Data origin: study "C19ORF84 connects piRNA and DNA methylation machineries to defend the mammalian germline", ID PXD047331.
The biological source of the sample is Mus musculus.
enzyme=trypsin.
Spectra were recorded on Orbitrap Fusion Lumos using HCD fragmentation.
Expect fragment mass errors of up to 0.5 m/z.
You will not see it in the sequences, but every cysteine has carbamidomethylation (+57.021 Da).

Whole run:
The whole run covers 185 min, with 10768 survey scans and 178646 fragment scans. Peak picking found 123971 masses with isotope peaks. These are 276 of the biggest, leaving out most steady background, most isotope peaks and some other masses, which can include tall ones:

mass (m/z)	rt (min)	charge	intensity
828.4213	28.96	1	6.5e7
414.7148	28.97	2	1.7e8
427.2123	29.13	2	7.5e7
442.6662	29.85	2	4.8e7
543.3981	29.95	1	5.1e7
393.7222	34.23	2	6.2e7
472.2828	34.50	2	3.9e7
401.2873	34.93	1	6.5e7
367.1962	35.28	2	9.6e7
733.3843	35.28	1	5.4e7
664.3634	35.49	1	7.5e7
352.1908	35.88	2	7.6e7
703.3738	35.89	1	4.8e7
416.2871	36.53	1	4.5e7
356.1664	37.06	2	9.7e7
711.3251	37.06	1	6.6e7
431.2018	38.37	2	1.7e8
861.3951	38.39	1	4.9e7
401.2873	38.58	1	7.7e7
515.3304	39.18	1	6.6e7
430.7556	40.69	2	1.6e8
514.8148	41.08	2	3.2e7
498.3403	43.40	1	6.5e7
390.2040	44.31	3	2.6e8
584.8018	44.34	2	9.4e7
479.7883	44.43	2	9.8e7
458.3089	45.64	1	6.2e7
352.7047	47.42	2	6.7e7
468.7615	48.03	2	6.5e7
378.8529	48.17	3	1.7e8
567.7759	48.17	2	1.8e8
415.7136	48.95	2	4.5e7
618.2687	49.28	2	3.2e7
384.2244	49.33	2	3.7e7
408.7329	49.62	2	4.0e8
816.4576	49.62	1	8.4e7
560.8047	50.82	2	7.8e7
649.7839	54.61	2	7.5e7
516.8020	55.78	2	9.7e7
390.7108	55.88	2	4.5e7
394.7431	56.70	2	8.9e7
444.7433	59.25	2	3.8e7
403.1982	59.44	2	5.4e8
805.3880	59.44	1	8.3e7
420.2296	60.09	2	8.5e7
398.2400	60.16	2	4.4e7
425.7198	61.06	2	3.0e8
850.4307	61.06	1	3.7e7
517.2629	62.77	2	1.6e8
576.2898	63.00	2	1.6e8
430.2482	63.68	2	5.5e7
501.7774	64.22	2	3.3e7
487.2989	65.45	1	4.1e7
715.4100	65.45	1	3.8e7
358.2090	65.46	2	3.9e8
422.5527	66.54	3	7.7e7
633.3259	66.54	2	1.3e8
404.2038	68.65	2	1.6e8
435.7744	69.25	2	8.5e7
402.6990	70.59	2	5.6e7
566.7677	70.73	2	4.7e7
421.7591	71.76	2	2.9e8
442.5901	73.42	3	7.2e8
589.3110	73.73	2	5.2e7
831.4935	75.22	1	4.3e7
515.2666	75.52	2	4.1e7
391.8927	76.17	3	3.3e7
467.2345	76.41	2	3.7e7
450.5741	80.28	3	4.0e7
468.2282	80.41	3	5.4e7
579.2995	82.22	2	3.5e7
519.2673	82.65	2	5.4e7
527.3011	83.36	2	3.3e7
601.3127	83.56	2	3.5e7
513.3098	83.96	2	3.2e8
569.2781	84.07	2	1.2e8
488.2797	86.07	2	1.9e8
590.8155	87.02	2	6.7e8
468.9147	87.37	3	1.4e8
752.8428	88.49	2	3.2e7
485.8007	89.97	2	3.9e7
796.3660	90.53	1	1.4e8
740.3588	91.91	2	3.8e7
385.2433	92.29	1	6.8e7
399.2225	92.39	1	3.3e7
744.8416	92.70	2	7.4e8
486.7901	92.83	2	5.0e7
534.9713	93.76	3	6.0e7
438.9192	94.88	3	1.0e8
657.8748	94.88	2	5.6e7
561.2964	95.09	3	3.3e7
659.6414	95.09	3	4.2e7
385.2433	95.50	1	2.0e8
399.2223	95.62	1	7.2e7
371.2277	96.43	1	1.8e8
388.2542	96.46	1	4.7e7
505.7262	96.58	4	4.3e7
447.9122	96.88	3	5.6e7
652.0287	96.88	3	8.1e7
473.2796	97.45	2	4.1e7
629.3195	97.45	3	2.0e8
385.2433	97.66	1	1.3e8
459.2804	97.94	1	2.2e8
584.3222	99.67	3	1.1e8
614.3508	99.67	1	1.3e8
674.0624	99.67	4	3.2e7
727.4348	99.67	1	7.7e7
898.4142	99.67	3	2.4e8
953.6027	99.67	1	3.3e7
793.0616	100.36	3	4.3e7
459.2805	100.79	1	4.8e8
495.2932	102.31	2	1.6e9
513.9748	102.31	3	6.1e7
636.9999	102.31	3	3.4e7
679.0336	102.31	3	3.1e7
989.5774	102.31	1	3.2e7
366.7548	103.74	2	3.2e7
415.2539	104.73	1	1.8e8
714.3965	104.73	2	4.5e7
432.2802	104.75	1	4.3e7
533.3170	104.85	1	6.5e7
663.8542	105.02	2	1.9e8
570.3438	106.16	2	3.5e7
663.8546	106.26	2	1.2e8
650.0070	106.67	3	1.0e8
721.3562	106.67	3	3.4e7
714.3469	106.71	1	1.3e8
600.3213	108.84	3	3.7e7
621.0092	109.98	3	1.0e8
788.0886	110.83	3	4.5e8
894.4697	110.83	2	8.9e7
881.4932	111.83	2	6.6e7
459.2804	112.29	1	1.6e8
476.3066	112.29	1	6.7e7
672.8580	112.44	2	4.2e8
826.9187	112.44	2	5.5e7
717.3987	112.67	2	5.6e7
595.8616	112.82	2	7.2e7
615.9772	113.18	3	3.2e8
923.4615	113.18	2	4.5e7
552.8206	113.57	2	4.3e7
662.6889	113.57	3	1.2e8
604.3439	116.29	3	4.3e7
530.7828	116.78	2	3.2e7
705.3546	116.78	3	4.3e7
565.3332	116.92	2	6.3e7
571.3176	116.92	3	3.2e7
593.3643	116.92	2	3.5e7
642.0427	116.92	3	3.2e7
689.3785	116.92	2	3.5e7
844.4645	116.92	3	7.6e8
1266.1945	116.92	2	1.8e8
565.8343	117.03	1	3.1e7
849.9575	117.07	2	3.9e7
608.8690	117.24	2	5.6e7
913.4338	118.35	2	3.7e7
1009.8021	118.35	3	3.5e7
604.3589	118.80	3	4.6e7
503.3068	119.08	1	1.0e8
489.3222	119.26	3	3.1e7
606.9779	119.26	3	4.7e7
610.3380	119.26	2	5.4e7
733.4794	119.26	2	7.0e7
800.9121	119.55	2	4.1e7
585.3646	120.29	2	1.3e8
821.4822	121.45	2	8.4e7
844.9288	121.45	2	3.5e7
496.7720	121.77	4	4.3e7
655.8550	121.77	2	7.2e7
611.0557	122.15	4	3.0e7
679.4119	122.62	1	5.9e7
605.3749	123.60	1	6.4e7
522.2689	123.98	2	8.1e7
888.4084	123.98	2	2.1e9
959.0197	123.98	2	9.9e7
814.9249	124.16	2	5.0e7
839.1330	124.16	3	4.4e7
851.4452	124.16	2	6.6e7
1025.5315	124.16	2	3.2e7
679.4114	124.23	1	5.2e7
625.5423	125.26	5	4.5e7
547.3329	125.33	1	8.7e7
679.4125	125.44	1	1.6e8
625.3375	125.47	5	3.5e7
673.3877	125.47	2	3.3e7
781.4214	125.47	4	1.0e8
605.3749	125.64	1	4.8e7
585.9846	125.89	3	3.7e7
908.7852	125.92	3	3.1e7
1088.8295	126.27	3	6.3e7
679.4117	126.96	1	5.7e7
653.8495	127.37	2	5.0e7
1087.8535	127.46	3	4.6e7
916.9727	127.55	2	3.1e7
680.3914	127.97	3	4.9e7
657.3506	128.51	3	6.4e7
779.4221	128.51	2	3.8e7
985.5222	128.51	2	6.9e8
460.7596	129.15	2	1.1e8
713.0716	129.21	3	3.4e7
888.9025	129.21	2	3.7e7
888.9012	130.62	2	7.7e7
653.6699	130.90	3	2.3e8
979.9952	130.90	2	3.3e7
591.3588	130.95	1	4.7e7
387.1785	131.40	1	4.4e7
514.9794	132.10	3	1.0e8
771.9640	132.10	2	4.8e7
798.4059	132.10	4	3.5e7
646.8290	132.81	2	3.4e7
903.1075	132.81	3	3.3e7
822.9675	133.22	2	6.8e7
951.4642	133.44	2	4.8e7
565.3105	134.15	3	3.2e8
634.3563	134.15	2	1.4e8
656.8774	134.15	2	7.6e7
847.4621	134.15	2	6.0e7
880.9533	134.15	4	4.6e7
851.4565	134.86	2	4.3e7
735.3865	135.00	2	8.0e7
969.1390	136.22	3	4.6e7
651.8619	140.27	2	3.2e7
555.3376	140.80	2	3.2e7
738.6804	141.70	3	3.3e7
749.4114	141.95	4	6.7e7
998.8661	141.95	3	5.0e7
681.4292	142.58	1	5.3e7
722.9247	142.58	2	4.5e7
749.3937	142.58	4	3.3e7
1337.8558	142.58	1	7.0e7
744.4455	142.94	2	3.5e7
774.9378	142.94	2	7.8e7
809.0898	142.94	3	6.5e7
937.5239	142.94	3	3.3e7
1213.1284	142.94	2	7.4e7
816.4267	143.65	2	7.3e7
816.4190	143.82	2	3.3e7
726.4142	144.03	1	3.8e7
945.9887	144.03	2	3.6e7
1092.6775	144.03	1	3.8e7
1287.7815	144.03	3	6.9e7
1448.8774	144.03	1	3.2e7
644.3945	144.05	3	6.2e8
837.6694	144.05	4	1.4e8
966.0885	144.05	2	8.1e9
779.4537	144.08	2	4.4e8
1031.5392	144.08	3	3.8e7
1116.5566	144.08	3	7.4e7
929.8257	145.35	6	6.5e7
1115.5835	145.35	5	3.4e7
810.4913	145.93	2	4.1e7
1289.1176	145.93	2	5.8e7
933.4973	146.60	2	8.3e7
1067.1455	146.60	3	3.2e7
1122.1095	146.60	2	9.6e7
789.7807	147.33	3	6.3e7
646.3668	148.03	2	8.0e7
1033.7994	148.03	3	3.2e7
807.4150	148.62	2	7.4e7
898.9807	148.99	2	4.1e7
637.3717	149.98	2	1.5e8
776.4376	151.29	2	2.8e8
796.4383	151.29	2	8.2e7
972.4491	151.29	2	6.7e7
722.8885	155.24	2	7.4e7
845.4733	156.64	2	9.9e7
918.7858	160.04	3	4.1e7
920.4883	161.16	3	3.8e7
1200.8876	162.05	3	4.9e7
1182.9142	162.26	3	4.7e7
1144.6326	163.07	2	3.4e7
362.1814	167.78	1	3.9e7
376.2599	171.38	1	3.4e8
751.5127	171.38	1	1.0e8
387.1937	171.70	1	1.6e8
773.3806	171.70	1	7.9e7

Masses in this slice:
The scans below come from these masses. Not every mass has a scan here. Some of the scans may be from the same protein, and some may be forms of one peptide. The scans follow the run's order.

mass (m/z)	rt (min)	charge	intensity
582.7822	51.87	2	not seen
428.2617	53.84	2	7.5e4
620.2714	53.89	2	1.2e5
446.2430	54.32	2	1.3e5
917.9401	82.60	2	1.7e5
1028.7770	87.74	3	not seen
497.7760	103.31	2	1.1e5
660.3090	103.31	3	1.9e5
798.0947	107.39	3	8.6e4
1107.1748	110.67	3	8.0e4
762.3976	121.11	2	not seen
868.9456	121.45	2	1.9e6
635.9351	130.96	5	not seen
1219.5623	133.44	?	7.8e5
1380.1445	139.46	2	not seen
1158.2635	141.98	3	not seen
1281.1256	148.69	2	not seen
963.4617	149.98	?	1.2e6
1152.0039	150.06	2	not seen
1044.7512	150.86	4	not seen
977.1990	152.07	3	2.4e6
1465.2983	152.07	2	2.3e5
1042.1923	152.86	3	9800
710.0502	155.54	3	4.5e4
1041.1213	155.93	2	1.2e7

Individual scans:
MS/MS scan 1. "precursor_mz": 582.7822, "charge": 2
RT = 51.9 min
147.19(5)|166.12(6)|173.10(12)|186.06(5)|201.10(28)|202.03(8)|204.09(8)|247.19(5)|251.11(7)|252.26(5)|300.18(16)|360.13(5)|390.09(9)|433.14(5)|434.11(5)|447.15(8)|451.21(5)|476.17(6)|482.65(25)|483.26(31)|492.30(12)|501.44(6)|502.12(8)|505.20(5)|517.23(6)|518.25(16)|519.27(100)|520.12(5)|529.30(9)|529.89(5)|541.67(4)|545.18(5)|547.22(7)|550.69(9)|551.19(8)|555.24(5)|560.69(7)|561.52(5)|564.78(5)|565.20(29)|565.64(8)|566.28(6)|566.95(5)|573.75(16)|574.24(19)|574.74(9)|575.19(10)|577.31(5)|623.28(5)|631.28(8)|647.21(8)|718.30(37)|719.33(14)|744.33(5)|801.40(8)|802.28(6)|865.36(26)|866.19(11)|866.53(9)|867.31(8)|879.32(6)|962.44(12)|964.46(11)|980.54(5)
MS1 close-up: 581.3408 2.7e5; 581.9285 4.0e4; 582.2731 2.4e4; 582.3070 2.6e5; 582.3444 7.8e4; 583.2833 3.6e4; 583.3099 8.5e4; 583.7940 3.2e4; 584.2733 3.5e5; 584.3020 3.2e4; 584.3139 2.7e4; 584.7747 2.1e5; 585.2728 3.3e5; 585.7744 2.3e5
ID: AEVM[Oxidation]SLQNEK, probability 99%
Source protein: DNA repair protein RAD50 (Rad50, P70388)
Explained peaks: 147.19 y1; 173.10 a2; 201.10 b2; 300.18 b3; 390.09 y3; 433.14 y7++; 447.15 b4; 482.65 y8++; 518.25 y4; 547.22 y9++; 573.75 precursor-H2O++; 631.28 y5; 647.21 b6; 718.30 y6; 719.33 y6 13C; 865.36 y7; 866.19 y7 13C; 964.46 y8

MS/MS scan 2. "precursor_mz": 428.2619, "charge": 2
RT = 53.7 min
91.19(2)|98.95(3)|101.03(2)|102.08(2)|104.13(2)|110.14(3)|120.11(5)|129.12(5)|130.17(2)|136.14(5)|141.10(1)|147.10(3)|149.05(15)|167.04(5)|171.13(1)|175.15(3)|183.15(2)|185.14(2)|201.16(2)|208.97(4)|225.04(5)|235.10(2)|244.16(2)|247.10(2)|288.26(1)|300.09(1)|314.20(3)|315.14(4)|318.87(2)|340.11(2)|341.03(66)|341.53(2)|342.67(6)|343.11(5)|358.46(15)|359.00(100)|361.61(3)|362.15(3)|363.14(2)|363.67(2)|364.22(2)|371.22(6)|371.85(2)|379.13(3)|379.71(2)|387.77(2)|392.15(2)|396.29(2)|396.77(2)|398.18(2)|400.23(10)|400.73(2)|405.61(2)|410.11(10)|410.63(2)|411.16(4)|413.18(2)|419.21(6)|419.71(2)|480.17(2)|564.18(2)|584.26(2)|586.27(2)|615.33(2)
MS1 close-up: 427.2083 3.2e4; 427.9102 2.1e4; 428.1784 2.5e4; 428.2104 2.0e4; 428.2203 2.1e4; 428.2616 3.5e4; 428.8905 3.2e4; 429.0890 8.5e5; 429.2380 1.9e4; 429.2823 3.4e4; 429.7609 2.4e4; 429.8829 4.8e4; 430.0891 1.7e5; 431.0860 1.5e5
ID: LGVARPSR, probability 85%; alternatively something unlisted, probability 15%
Source protein: Uncharacterized protein (5730409K12Rik, Q3UYA0)
Explained peaks: 175.15 y1; 341.03 b4; 359.00 y3; 480.17 b5-NH3

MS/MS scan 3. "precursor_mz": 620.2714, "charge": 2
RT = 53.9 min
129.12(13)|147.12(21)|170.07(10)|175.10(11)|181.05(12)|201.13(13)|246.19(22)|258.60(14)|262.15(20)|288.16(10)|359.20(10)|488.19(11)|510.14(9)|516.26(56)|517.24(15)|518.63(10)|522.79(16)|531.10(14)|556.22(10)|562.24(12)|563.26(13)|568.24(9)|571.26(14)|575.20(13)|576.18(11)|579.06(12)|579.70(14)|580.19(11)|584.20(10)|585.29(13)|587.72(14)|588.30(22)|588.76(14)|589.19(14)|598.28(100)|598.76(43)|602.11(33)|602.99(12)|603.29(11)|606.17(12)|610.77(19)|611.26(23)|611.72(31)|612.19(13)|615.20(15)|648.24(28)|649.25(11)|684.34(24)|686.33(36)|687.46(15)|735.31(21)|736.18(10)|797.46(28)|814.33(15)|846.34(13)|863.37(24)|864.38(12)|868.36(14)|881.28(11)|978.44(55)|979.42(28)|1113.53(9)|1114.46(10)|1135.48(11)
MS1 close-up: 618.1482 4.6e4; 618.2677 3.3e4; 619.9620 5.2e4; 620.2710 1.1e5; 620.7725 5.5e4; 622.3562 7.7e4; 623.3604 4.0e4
ID: NM[Oxidation]DQCSEIVK, probability 99%
Source protein: DNA repair protein RAD50 (Rad50, P70388)
Explained peaks: 129.12 y1-H2O; 147.12 y1; 246.19 y2; 262.15 b2; 288.16 y5++; 359.20 y3; 488.19 b4-NH3 or y4; 563.26 y9++; 575.20 y5; 611.72 precursor-H2O++; 648.24 b5-NH3; 649.25 b5-NH3 13C; 735.31 y6; 736.18 y6 13C; 863.37 y7; 864.38 y7 13C; 881.28 b7; 978.44 y8; 979.42 y8 13C

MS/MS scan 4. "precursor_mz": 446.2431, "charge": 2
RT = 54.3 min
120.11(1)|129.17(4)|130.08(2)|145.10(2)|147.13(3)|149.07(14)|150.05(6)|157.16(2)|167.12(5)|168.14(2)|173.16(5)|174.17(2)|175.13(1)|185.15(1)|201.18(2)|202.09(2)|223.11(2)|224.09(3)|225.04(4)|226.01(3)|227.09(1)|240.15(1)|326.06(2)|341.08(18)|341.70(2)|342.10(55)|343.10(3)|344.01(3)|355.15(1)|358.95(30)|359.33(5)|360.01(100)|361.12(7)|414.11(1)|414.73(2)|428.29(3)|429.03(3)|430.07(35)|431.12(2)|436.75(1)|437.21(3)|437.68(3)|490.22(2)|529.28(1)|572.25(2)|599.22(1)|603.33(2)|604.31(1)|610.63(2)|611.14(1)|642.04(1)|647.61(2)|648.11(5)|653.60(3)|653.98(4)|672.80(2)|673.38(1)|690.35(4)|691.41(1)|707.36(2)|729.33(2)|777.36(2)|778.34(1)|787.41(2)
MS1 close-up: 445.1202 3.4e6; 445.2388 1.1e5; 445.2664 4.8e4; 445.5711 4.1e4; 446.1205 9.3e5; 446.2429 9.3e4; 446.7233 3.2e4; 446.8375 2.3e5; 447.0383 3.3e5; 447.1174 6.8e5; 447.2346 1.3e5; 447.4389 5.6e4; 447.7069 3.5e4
ID: NSSIETLK, probability 90%
Source protein: DNA repair protein RAD50 (Rad50, P70388)
Explained peaks: 129.17 y1-H2O; 147.13 y1; 437.21 precursor-H2O++; 603.33 y5; 690.35 y6; 691.41 y6 13C

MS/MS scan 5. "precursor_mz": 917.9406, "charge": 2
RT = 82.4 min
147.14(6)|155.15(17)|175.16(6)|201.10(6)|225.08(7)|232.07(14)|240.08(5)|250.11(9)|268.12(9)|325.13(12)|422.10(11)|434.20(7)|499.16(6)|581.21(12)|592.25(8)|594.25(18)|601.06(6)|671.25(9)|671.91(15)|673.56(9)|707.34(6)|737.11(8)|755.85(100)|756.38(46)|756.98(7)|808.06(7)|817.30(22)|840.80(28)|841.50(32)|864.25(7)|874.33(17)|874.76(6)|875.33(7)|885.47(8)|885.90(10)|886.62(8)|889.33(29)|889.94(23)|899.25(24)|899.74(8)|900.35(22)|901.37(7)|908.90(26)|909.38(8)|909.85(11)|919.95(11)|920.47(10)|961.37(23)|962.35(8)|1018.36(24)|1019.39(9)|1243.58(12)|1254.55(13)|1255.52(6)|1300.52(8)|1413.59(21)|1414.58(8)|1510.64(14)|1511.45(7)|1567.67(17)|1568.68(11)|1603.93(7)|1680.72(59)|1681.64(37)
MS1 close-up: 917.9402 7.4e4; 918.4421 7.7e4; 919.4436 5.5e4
ID: GPP[Oxidation]GPP[Oxidation]GPQGPP[Oxidation]GIGYEGR, probability 75%; alternatively something unlisted, probability 25%
Source protein: Collagen alpha-1(XVIII) chain (Col18a1, P39061), if the peptide is right
Explained peaks: 155.15 b2; 175.16 y1; 232.07 y2; 240.08 a3; 250.11 b3-H2O; 268.12 b3; 325.13 b4; 422.10 b5; 581.21 y5; 592.25 b7; 671.25 b8-H2O; 707.34 y14++; 755.85 y15++; 817.30 b9; 840.80 y17++; 864.25 y8; 874.33 b10; 889.33 y18++; 908.90 precursor-H2O++; 961.37 y9; 962.35 y9 13C; 1018.36 y10; 1019.39 y10 13C; 1243.58 y12; 1254.55 b14; 1255.52 b14 13C; 1300.52 y13; 1413.59 y14; 1414.58 y14 13C; 1510.64 y15; 1511.45 y15 13C; 1567.67 y16; 1568.68 y16 13C; 1680.72 y17; 1681.64 y17 13C

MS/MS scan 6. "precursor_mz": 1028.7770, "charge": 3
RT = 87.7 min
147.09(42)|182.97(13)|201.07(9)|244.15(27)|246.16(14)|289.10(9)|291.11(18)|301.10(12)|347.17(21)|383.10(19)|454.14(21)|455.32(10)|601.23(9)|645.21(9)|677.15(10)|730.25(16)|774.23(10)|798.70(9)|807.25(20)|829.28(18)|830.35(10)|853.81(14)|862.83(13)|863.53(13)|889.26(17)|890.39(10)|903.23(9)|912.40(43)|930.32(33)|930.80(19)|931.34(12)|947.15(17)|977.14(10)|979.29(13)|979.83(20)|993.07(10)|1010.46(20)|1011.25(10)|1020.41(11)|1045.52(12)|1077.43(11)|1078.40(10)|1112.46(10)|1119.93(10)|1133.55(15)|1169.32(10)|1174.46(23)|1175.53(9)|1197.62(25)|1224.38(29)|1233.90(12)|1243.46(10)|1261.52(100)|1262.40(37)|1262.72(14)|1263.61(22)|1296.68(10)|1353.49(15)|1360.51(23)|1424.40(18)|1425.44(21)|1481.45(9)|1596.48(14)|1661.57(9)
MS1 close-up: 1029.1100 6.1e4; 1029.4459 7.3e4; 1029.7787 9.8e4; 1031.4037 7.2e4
ID: TREEEEDSTM[Oxidation]EAGDQVSEDTVEM[Oxidation]PLPK, probability 99%
Source protein: Nucleoprotein TPR (Tpr, F6ZDS4)
Explained peaks: 147.09 y1; 244.15 y2; 301.10 y5++; 454.14 y4; 601.23 y5; 645.21 b5; 677.15 b11++; 730.25 y6; 774.23 b6; 798.70 b14++; 829.28 y7; 830.35 y7 13C; 853.81 b15-H2O++; 862.83 b15++; 889.26 b7; 890.39 b7 13C; 903.23 b16-H2O++; 912.40 b16++; 930.32 y8; 930.80 y17++; 1020.41 b18++; 1045.52 y9; 1077.43 b9; 1078.40 b9 13C; 1174.46 y10; 1175.53 y10 13C; 1224.38 b10; 1243.46 y11-H2O; 1261.52 y11; 1262.40 y11 13C; 1353.49 b11; 1360.51 y12; 1424.40 b12; 1481.45 b13; 1596.48 b14

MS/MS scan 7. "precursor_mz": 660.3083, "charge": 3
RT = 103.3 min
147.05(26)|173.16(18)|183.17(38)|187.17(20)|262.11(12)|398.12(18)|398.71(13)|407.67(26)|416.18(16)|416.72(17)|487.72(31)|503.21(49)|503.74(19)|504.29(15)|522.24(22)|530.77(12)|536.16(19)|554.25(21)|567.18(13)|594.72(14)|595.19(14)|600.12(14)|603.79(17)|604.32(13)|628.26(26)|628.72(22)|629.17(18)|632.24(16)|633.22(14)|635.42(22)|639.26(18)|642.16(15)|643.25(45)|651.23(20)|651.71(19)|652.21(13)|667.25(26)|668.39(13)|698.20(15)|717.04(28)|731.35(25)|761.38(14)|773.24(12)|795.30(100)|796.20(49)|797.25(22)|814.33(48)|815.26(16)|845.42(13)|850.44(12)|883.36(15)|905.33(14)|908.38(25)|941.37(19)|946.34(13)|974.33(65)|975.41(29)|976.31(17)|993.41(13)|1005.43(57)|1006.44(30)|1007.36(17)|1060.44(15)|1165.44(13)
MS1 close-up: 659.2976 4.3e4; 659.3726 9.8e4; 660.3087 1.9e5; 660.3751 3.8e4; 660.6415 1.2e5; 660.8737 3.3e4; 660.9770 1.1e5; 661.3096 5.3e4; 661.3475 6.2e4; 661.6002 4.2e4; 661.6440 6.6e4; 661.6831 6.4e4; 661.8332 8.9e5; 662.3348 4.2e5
ID: SLHSELM[Oxidation]CPICLDM[Oxidation]LK, probability 99%
Source protein: E3 ubiquitin-protein ligase RING2 (Rnf2, Q9CQJ4) (or a close relative)
Explained peaks: 147.05 y1; 173.16 a2; 398.12 y6++; 407.67 b7++; 487.72 b8++; 503.21 y8++; 522.24 y4; 536.16 b9++ or b5-H2O; 554.25 b5; 635.42 y5; 639.26 a6; 667.25 b6; 668.39 b6 13C; 795.30 y6; 796.20 y6 13C; 814.33 b7; 815.26 b7 13C; 908.38 y7; 946.34 y15++ or a8; 974.33 b8; 975.41 b8 13C; 1005.43 y8; 1006.44 y8 13C; 1165.44 y9

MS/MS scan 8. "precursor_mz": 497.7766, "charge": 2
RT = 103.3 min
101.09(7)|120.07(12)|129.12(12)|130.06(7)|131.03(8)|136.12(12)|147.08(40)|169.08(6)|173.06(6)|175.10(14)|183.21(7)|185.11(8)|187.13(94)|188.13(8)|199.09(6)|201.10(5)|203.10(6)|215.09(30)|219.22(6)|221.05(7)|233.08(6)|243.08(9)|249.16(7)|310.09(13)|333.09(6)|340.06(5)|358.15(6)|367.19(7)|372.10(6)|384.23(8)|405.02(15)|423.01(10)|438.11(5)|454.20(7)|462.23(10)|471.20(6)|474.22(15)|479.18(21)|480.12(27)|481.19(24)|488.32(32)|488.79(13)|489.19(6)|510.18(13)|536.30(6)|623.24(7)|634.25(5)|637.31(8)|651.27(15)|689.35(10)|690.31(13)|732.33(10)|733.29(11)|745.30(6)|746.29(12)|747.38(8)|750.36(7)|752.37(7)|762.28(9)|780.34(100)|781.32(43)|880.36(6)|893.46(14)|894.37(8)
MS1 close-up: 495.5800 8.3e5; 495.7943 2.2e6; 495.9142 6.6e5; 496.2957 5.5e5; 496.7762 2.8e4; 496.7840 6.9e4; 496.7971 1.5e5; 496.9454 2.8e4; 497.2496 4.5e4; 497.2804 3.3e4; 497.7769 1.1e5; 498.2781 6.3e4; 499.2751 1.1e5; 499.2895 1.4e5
ID: TLEDLIYK, probability 99%
Source protein: CST complex subunit CTC1 (Ctc1, Q5SUQ9)
Explained peaks: 129.12 y1-H2O; 136.12 Imm-Y; 147.08 y1; 187.13 a2; 215.09 b2; 310.09 y2; 488.32 precursor-H2O++; 536.30 y4; 634.25 y5-NH3; 651.27 y5; 780.34 y6; 781.32 y6 13C; 893.46 y7; 894.37 y7 13C

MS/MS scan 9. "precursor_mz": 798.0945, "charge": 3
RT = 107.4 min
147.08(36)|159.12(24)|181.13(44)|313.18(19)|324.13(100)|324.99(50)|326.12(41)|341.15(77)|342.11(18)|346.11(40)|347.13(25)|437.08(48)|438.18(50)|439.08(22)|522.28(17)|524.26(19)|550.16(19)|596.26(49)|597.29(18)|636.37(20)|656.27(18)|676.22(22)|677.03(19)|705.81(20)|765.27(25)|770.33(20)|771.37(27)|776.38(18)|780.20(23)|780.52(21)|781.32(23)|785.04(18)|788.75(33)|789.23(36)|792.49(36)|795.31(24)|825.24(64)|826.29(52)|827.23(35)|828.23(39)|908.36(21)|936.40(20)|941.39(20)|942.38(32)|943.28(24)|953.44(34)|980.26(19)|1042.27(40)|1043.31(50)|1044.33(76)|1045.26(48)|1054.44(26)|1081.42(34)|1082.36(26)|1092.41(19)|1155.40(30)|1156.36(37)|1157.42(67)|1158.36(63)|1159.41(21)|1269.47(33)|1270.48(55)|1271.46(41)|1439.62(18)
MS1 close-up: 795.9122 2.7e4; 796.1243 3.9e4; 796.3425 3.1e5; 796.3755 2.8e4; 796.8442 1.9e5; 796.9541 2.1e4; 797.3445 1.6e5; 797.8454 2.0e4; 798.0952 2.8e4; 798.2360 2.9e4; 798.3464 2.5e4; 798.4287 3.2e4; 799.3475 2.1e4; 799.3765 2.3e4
ID: SPKPLLTGLM[Oxidation]WAQQGATPGTPPK, probability 90%
Source protein: Mannosyl-oligosaccharide glucosidase (Mogs, Q80UM7)
Explained peaks: 147.08 y1; 159.12 Imm-W; 313.18 b3; 341.15 y3; 596.26 y6; 597.29 y6 13C; 636.37 b6; 656.27 b12++; 776.38 b8-H2O; 825.24 y9; 828.23 y16++; 936.40 y10-NH3; 953.44 y10; 1054.44 b10; 1081.42 y11; 1082.36 y11 13C; 1439.62 b13

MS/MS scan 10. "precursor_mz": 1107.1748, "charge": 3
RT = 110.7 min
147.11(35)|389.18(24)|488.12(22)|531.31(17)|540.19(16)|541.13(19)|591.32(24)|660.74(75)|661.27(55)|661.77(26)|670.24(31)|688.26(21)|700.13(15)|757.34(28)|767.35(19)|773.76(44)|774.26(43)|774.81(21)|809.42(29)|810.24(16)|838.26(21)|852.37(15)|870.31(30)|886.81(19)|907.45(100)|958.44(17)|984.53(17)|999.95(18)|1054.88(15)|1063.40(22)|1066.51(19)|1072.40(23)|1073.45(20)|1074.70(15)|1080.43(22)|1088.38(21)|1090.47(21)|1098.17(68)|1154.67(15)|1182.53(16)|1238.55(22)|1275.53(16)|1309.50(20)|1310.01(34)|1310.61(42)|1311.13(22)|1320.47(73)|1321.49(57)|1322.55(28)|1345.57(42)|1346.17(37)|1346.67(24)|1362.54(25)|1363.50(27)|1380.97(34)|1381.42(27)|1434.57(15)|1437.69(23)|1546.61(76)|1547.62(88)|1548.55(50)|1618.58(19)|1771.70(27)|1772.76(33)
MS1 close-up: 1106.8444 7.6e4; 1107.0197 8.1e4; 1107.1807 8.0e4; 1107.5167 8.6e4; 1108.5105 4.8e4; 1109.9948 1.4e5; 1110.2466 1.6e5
ID: TNDGGLAAGSPAM[Oxidation]HVASFAPEPCTDNSDSLIAK isolated at M+2, probability 75%; alternatively TNDGGLAAGSPAM[Oxidation]HVASFAPEPCTDN[Deamidated]SDSLIAK isolated at M+1, probability 10%; alternatively something unlisted, probability 15%
The extra dalton could be deamidation or an isotope peak.
Source protein: A-kinase anchor protein 8 (Akap8, Q9DBR0)
Explained peaks for the leading candidate: 147.11 y1; 531.31 y5; 540.19 b6-H2O; 541.13 b6-NH3; 660.74 y12++; 700.13 b8; 757.34 b9; 773.76 y14++; 809.42 y15++; 886.81 b19++; 958.44 y28+++; 984.53 a12; 999.95 b21++; 1063.40 y10; 1080.43 y20++; 1310.01 y25++; 1320.47 y12; 1321.49 y12 13C; 1345.57 y26++; 1380.97 y27++; 1546.61 y14; 1547.62 y14 13C; 1771.70 b19; 1772.76 b19 13C

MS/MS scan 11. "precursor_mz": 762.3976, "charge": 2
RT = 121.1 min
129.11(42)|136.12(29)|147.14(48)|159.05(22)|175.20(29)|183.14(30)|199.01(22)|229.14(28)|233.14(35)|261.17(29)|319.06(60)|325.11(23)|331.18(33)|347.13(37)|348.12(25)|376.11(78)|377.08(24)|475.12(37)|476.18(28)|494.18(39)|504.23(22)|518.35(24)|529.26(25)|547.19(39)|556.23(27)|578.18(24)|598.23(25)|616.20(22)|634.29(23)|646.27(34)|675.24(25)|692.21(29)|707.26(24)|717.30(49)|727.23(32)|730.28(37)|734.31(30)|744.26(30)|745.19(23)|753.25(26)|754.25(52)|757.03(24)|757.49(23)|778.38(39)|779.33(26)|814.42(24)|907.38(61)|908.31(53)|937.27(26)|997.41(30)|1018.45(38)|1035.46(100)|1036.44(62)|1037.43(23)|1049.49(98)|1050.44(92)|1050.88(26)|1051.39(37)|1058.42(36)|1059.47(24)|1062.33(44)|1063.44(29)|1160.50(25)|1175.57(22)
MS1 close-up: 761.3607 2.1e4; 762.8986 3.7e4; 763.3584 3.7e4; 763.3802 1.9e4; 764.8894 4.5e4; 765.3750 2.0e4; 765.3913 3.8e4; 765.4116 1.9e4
ID: LDFIQEANVYGVR, probability 99%
Source protein: Long-chain fatty acid transport protein 6 (Slc27a6, E9Q9W4)
Explained peaks: 136.12 Imm-Y; 175.20 y1; 229.14 b2; 331.18 y3; 376.11 b3; 377.08 b3 13C; 494.18 y4; 518.35 y9++; 707.26 y6; 753.25 precursor-H2O++; 778.38 y7; 907.38 y8; 1035.46 y9; 1036.44 y9 13C; 1175.57 b10-H2O

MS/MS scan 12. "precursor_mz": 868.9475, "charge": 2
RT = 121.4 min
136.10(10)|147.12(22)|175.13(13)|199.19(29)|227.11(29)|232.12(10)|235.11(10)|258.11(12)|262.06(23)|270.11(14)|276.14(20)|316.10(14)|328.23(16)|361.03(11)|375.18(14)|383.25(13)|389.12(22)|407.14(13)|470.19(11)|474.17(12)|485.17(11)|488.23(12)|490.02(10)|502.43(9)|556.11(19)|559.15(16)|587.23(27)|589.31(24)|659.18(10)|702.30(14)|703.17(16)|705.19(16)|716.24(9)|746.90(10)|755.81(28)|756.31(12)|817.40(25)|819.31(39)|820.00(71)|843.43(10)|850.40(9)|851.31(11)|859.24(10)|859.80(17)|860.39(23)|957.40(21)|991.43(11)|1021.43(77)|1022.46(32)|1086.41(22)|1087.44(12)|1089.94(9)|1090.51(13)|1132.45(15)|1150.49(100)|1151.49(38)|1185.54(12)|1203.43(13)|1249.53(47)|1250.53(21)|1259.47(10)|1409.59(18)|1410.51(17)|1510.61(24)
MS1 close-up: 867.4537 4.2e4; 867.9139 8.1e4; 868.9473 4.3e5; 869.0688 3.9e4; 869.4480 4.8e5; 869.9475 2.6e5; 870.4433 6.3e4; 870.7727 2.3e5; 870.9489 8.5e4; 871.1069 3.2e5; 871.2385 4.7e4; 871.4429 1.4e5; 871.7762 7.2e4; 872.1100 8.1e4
ID: LLTCVEGM[Oxidation]DLSLLEK, probability 99%
Source protein: CST complex subunit TEN1 (Ten1, Q9D7K2)
Explained peaks: 147.12 y1; 199.19 a2; 227.11 b2; 258.11 y2-H2O; 276.14 y2; 328.23 b3; 389.12 y3; 470.19 b4-H2O; 488.23 b4; 502.43 y9-H2O++ or y4; 587.23 b5; 589.31 y5; 702.30 y6; 705.19 y12++; 716.24 b6; 755.81 y13++; 817.40 y7; 859.80 precursor-H2O++; 1021.43 y9; 1022.46 y9 13C; 1132.45 y10-H2O; 1150.49 y10; 1151.49 y10 13C; 1249.53 y11; 1250.53 y11 13C; 1409.59 y12; 1410.51 y12 13C; 1510.61 y13

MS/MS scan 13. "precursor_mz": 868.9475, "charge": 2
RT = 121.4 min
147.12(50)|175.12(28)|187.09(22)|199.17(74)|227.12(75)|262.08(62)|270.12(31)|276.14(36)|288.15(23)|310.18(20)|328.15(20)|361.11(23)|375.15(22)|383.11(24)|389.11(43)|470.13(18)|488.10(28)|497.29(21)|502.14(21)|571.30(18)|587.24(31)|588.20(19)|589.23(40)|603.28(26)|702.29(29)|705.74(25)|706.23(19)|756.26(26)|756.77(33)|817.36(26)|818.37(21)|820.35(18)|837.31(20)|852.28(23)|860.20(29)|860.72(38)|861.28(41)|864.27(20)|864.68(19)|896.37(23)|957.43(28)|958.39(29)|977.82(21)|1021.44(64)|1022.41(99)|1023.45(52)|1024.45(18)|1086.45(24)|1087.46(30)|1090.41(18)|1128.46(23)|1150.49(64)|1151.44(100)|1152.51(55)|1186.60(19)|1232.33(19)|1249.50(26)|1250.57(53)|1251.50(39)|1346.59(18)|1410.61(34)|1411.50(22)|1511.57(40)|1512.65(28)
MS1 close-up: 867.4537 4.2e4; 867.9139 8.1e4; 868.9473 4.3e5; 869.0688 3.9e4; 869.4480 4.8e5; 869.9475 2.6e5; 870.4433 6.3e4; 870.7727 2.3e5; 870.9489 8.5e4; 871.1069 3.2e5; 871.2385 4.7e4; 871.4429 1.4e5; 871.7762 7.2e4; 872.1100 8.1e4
Same precursor as scan 12 and at about the same time. Recurring here: that scan's y2, y3, y5, y6, y7, y9, y10 and y11.
ID: LLTCVEGM[Oxidation]DLSLLEK, probability 99%
Source protein: CST complex subunit TEN1 (Ten1, Q9D7K2)
Explained peaks: 147.12 y1; 199.17 a2; 227.12 b2; 276.14 y2; 310.18 b3-H2O; 328.15 b3; 389.11 y3; 470.13 b4-H2O; 488.10 b4; 502.14 y4 or y9-H2O++; 571.30 y5-H2O; 587.24 b5; 589.23 y5; 702.29 y6; 705.74 y12++; 756.26 y13++ or b7-NH3; 817.36 y7; 860.20 precursor-H2O++; 1021.44 y9; 1150.49 y10; 1249.50 y11

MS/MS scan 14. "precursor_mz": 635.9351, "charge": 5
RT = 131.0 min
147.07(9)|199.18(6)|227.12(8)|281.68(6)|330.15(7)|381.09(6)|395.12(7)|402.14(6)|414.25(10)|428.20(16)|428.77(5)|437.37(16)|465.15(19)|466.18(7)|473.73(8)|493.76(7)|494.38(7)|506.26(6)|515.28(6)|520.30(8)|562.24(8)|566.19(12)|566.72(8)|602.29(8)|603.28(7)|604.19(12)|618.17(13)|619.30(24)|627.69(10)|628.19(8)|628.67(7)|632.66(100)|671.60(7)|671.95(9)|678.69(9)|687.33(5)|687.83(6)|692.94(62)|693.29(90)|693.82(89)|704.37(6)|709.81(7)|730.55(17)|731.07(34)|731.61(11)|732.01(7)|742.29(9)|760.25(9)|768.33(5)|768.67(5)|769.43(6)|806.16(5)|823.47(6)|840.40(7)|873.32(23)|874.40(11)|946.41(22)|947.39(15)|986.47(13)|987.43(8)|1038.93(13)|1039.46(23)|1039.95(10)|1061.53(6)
ID: AAHANPPTLLLPVVHM[Oxidation]LEGHDPDDLAFLR, probability 99%
Source protein: Mannosyl-oligosaccharide glucosidase (Mogs, Q80UM7)
Explained peaks: 281.68 b6++; 330.15 b7++; 437.37 b9++; 465.15 b5; 466.18 b5 13C; 473.73 y8++; 493.76 b10++; 506.26 y4; 562.24 b6; 602.29 y5-NH3; 619.30 y5; 627.69 y16+++; 692.94 y12++ or y18+++; 731.07 y19+++; 742.29 b8-H2O; 760.25 b8; 873.32 b9; 874.40 b9 13C; 946.41 y8; 947.39 y8 13C; 986.47 b10; 987.43 b10 13C; 1039.46 y18++; 1061.53 y9

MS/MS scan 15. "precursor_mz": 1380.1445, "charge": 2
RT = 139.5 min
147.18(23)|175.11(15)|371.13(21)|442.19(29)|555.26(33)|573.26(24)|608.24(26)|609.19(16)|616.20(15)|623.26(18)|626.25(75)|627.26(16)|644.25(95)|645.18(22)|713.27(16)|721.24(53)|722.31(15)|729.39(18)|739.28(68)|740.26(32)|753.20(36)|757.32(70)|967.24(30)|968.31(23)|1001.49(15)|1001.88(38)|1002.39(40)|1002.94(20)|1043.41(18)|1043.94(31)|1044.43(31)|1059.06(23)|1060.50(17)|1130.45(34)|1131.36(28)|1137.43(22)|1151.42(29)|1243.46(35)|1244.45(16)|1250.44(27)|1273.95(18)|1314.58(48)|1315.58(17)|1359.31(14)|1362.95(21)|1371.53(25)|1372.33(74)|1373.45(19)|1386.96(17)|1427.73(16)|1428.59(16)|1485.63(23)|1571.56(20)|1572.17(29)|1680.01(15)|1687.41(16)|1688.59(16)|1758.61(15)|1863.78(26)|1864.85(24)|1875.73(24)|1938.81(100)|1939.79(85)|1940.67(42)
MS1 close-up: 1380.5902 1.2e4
ID: GAETTLALPM[Oxidation]ASDLELYDVTENSM[Oxidation]R, probability 99%
Source protein: Collagen alpha-1(XIV) chain (Col14a1, Q80X19)
Explained peaks: 175.11 y1; 442.19 b5-H2O; 555.26 b6-H2O; 573.26 b6; 616.20 a7; 626.25 b7-H2O; 627.26 b7-H2O 13C; 644.25 b7; 645.18 b7 13C; 729.39 a8; 739.28 b8-H2O; 740.26 b8-H2O 13C; 753.20 y6; 757.32 b8; 967.24 y8; 968.31 y8 13C; 1001.49 b10; 1002.39 y17++; 1044.43 a11; 1130.45 y9; 1131.36 y9 13C; 1243.46 y10; 1244.45 y10 13C; 1372.33 y11; 1373.45 y11 13C; 1485.63 y12; 1758.61 y15

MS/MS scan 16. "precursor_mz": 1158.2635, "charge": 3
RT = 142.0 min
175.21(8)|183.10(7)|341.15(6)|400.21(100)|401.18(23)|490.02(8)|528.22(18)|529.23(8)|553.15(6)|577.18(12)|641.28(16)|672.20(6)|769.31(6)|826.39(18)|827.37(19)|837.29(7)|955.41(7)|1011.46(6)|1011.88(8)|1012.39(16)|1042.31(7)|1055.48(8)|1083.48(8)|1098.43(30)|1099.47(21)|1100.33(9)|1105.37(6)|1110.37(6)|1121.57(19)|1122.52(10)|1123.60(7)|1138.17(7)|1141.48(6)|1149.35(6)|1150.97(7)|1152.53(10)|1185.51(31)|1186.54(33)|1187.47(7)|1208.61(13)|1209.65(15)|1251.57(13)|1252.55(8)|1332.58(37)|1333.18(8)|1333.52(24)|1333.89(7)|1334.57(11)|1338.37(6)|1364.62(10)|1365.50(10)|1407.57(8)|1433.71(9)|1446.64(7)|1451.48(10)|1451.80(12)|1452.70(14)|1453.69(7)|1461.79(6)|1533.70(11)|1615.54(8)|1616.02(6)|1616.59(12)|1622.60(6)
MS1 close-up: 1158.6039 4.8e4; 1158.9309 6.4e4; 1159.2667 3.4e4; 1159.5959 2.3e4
ID: GSVPIVNLKDEVLSPSW[Trp->Kynurenin]DSLFSGSQGQLQPGAR, probability 80%; alternatively something unlisted, probability 20%
Source protein: Collagen alpha-1(XVIII) chain (Col18a1, P39061), if the peptide is right
Explained peaks: 175.21 y1; 341.15 b4; 400.21 y4; 401.18 y4 13C; 528.22 y5; 529.23 y5 13C; 553.15 b6; 577.18 b11++; 641.28 y6; 769.31 y7; 826.39 y8; 1011.88 y19++; 1055.48 y20++; 1098.43 y11; 1099.47 y11 13C; 1110.37 y31+++; 1152.53 b11; 1185.51 y12; 1251.57 b12; 1252.55 b12 13C; 1332.58 y13; 1364.62 b13; 1365.50 b13 13C; 1407.57 b27-H2O++; 1433.71 b14-H2O; 1451.80 b14 or y27-H2O++; 1615.54 y30++

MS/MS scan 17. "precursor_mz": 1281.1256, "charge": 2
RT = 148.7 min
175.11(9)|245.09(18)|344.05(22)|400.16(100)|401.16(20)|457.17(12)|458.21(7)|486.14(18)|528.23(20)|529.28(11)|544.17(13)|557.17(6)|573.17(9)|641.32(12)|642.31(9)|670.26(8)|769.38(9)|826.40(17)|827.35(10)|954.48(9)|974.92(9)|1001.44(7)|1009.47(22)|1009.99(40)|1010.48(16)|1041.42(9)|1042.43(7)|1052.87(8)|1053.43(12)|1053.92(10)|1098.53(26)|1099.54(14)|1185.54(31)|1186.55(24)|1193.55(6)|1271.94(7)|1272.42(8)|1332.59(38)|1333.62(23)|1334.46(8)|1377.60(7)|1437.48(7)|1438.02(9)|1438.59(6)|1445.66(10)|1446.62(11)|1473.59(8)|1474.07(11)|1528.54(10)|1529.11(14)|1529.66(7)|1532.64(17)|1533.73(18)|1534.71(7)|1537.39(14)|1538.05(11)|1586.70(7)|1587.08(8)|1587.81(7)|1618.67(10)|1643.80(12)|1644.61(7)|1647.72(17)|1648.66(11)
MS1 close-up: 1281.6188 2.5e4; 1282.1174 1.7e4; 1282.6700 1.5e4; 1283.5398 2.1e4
ID: DEVLSPSWDSLFSGSQGQLQPGAR, probability 90%
Source protein: Collagen alpha-1(XVIII) chain (Col18a1, P39061)
Explained peaks: 175.11 y1; 245.09 b2; 344.05 b3; 400.16 y4; 401.16 y4 13C; 457.17 b4; 528.23 y5; 544.17 b5; 641.32 y6 or b6; 769.38 y7; 826.40 y8; 827.35 y8 13C; 954.48 y9; 1001.44 a9; 1009.99 y19++; 1041.42 y10; 1042.43 y10 13C; 1053.43 y20++; 1098.53 y11; 1099.54 y11 13C; 1185.54 y12; 1186.55 y12 13C; 1271.94 precursor-H2O++; 1332.59 y13; 1333.62 y13 13C; 1445.66 y14; 1532.64 y15; 1533.73 y15 13C; 1647.72 y16; 1648.66 y16 13C

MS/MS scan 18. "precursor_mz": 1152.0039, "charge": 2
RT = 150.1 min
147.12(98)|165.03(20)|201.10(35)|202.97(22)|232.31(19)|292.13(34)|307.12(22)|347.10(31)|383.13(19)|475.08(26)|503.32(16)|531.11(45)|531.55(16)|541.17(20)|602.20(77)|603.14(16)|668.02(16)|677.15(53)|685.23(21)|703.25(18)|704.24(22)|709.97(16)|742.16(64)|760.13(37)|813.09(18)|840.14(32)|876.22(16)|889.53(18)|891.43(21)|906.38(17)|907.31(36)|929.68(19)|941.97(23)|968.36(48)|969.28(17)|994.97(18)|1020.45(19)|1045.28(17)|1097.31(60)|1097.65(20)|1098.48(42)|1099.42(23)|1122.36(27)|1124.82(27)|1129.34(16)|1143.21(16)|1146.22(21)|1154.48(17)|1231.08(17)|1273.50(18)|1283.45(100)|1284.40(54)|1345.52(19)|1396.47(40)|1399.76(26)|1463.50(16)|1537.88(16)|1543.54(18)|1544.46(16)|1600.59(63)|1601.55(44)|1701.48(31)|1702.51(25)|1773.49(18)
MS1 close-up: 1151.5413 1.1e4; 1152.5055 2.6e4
ID: [Gln->pyro-Glu]-QQYQATGFLWEQYSDQDGR, probability 99%
Source protein: Mannosyl-oligosaccharide glucosidase (Mogs, Q80UM7)
Explained peaks: 347.10 y3; 475.08 y4; 531.11 b4; 602.20 b5; 603.14 b5 13C; 677.15 y6; 685.23 b6-H2O; 703.25 b6; 742.16 b7-H2O; 760.13 b7; 840.14 y7; 907.31 b8; 941.97 y16-H2O++; 968.36 y8; 969.28 y8 13C; 1020.45 b9; 1097.31 y9; 1143.21 precursor-H2O++; 1283.45 y10; 1284.40 y10 13C; 1396.47 y11; 1463.50 b12; 1543.54 y12; 1544.46 y12 13C; 1600.59 y13; 1601.55 y13 13C; 1701.48 y14; 1702.51 y14 13C

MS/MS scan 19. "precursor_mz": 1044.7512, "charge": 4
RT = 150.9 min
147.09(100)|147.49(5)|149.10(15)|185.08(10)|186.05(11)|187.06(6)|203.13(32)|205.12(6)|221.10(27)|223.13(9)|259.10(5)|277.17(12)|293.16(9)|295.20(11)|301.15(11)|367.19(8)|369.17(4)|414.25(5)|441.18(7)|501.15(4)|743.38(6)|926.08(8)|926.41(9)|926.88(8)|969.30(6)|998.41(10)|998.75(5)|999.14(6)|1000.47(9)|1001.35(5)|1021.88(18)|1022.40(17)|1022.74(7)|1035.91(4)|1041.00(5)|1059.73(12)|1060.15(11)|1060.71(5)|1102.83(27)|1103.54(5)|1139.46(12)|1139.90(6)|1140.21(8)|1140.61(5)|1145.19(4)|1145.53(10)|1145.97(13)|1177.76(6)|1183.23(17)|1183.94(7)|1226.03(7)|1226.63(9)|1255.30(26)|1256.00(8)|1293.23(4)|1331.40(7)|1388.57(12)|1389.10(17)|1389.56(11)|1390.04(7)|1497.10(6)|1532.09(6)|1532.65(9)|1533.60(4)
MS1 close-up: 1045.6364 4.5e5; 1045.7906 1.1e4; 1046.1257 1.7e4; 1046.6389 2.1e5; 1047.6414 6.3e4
ID: NADLSELQEIASEPDSTHVYNVAEFDLM[Oxidation]HTVVESLTR, probability 90%
Source protein: Collagen alpha-1(XIV) chain (Col14a1, Q80X19)
Explained peaks: 186.05 b2; 259.10 y2-NH3; 301.15 b3; 414.25 b4; 501.15 b5; 743.38 b7; 926.41 y24+++; 998.41 y26+++; 1000.47 b9; 1001.35 b9 13C; 1021.88 y27+++; 1059.73 y28+++; 1102.83 y29+++; 1145.53 y30+++; 1183.23 y31+++; 1226.03 y32+++; 1255.30 y33+++; 1389.10 y24++; 1532.65 y27++

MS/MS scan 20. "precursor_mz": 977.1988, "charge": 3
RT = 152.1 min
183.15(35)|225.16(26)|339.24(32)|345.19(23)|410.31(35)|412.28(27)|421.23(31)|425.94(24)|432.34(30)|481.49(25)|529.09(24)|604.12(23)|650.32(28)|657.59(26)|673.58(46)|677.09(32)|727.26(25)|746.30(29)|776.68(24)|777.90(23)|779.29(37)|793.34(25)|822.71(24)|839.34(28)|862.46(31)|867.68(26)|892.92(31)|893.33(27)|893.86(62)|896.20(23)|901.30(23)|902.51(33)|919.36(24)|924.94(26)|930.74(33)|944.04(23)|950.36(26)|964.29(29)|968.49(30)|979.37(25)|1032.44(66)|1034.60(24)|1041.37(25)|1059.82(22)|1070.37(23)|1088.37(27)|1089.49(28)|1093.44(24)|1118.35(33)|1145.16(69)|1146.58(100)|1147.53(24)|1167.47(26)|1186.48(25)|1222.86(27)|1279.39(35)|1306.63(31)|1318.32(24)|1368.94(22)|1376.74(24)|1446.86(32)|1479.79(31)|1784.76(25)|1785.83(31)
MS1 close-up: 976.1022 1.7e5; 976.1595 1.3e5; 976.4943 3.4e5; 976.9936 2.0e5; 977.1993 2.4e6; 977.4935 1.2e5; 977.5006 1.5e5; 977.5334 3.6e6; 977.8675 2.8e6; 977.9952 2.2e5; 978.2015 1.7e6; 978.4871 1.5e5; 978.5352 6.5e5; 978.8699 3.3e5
ID: ILLSQTTGM[Oxidation]AIPLQASSLDDISLLSTPK, probability 60%; alternatively something unlisted, probability 40%
Source protein: Nucleoprotein TPR (Tpr, F6ZDS4), if the peptide is right
Explained peaks: 345.19 y3; 432.34 y4; 481.49 b9++; 892.92 y17++; 979.37 b19++; 1032.44 b10; 1088.37 y10; 1093.44 b21++; 1446.86 y14; 1784.76 y17; 1785.83 y17 13C

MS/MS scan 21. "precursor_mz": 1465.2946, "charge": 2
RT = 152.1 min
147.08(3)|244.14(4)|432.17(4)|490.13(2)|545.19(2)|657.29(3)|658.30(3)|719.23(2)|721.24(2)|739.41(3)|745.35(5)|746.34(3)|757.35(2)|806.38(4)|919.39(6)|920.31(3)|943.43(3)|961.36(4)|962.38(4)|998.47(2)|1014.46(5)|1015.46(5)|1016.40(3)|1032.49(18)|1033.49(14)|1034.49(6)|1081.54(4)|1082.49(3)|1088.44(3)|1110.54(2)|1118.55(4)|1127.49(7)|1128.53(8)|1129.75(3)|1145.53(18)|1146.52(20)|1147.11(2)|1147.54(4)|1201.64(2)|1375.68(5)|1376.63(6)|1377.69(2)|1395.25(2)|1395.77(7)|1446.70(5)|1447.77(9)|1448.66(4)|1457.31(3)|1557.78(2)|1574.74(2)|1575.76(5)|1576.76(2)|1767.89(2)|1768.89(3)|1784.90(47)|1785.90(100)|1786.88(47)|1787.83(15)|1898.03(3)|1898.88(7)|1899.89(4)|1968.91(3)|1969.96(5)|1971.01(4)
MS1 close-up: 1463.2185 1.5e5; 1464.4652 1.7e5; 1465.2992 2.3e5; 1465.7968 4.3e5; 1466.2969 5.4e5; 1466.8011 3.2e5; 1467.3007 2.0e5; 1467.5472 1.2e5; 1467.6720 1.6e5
ID: ILLSQTTGM[Oxidation]AIPLQASSLDDISLLSTPK, probability 99%
Source protein: Nucleoprotein TPR (Tpr, F6ZDS4)
Explained peaks: 147.08 y1; 244.14 y2; 432.17 y4; 545.19 y5; 739.41 b7-H2O; 745.35 y7; 746.34 y7 13C; 757.35 b7; 943.43 b9-H2O; 961.36 b9; 1014.46 b10-H2O; 1032.49 b10; 1033.49 b10 13C; 1088.44 y10; 1127.49 b11-H2O; 1128.53 b11-NH3; 1145.53 b11; 1201.64 y11; 1375.68 y13; 1446.70 y14; 1557.78 y15-NH3; 1574.74 y15; 1767.89 y17-NH3; 1784.90 y17; 1898.03 y18; 1968.91 y19

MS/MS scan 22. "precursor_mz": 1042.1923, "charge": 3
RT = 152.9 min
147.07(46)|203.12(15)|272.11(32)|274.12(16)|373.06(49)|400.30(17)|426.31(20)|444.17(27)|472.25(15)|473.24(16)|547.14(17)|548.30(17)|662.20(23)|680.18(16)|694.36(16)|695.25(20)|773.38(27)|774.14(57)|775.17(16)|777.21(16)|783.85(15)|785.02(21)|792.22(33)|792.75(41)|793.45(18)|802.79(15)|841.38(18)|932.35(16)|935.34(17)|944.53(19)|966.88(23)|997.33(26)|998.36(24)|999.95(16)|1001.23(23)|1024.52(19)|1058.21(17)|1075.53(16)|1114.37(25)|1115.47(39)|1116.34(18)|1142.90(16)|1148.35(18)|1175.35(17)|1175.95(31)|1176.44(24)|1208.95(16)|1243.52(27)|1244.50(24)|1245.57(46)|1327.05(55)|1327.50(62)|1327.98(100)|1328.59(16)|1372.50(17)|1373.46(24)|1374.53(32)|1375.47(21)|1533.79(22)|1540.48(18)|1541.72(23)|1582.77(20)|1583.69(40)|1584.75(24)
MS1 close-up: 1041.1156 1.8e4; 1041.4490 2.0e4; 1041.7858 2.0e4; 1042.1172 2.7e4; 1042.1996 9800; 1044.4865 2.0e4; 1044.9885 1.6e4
ID: WDAVPGATGYLILYAPLTEGLAGDEKEM[Oxidation]K, probability 75%; alternatively something unlisted, probability 25%
Source protein: Collagen alpha-1(XIV) chain (Col14a1, Q80X19), if the peptide is right
Explained peaks: 147.07 y1; 274.12 a2; 373.06 b3; 444.17 a4; 472.25 b4; 547.14 y10++; 662.20 y5-H2O or y12++; 680.18 y5; 777.21 y6-H2O; 802.79 y15++; 997.33 y18++; 1075.53 y10-H2O; 1327.50 y25++; 1533.79 y14

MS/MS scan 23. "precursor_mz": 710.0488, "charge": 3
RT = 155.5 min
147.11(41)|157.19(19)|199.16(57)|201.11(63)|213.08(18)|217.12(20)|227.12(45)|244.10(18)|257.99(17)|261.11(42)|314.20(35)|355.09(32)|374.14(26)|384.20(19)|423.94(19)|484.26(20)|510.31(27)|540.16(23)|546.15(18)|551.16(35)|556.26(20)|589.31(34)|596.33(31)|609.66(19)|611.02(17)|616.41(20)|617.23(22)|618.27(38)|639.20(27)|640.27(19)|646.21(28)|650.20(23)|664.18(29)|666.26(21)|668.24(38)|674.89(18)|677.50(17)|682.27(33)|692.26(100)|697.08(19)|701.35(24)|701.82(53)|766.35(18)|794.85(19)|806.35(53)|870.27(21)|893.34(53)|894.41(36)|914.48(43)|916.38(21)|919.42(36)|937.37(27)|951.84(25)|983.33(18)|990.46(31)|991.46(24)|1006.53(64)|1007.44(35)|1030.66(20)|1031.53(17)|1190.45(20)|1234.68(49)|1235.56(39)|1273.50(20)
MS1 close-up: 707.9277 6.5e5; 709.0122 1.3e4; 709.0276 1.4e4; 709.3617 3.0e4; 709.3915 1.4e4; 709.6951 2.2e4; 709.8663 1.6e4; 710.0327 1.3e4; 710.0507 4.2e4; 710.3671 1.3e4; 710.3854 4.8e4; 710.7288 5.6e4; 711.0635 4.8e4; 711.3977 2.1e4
ID: ILPDTPQEPFALW[Trp->Kynurenin]EILNK, probability 90%
Source protein: Collagen alpha-1(XIV) chain (Col14a1, Q80X19)
Explained peaks: 147.11 y1; 199.16 a2; 227.12 b2; 244.10 y2-NH3 or y4++; 261.11 y2; 374.14 y3; 540.16 b5; 596.33 b11-H2O++; 616.41 y5; 618.27 y10++; 682.27 y11++; 794.85 y13++; 806.35 y6; 919.42 y7; 951.84 y16++; 990.46 y8; 1234.68 y10; 1235.56 y10 13C

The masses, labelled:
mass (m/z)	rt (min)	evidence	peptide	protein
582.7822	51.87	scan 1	AEVM[Oxidation]SLQNEK	Rad50
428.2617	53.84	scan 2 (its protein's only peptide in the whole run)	LGVARPSR	Uncharacterized protein (Q3UYA0) (rests on one peptide)
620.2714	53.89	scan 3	NM[Oxidation]DQCSEIVK	Rad50
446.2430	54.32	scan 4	NSSIETLK	Rad50
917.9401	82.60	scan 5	GPP[Oxidation]GPP[Oxidation]GPQGPP[Oxidation]GIGYEGR (uncertain)	Col18a1, if the peptide is right
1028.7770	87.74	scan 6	TREEEEDSTM[Oxidation]EAGDQVSEDTVEM[Oxidation]PLPK	Tpr
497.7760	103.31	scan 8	TLEDLIYK	Ctc1
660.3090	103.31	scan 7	SLHSELM[Oxidation]CPICLDM[Oxidation]LK	Rnf2 (or a close relative)
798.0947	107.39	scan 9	SPKPLLTGLM[Oxidation]WAQQGATPGTPPK	Mogs
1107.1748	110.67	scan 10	TNDGGLAAGSPAM[Oxidation]HVASFAPEPCTDNSDSLIAK isolated at M+2 (uncertain)	Akap8
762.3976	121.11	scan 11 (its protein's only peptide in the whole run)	LDFIQEANVYGVR	Slc27a6 (rests on one peptide)
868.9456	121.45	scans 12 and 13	LLTCVEGM[Oxidation]DLSLLEK	Ten1
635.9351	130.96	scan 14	AAHANPPTLLLPVVHM[Oxidation]LEGHDPDDLAFLR	Mogs
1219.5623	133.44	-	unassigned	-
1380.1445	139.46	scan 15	GAETTLALPM[Oxidation]ASDLELYDVTENSM[Oxidation]R	Col14a1
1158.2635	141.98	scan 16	GSVPIVNLKDEVLSPSW[Trp->Kynurenin]DSLFSGSQGQLQPGAR (uncertain)	Col18a1, if the peptide is right
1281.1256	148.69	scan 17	DEVLSPSWDSLFSGSQGQLQPGAR	Col18a1
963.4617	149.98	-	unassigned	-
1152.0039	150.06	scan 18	[Gln->pyro-Glu]-QQYQATGFLWEQYSDQDGR	Mogs
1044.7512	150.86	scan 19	NADLSELQEIASEPDSTHVYNVAEFDLM[Oxidation]HTVVESLTR	Col14a1
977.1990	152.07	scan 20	ILLSQTTGM[Oxidation]AIPLQASSLDDISLLSTPK (uncertain)	Tpr, if the peptide is right
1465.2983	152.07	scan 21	ILLSQTTGM[Oxidation]AIPLQASSLDDISLLSTPK	Tpr
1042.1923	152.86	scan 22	WDAVPGATGYLILYAPLTEGLAGDEKEM[Oxidation]K (uncertain)	Col14a1, if the peptide is right
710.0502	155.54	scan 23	ILPDTPQEPFALW[Trp->Kynurenin]EILNK	Col14a1
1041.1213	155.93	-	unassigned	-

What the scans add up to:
- Scans 1, 3 and 4: 3 peptides of DNA repair protein RAD50 (Rad50, P70388). These scans cover residues 494-511 and 1292-1301 of its 1312 residues.
- Scans 6 and 21: 2 peptides of Nucleoprotein TPR (Tpr, F6ZDS4). These scans cover residues 690-717 and 1901-1927 of its 2431 residues. Scan 20 may belong here too.
- Scans 9, 14 and 18: 3 peptides of Mannosyl-oligosaccharide glucosidase (Mogs, Q80UM7). These scans cover residues 109-131, 504-532 and 794-812 of its 834 residues.
- Scans 15, 19 and 23: 3 peptides of Collagen alpha-1(XIV) chain (Col14a1, Q80X19). These scans cover residues 297-333, 437-461 and 1295-1312 of its 1797 residues. Scan 22 may belong here too.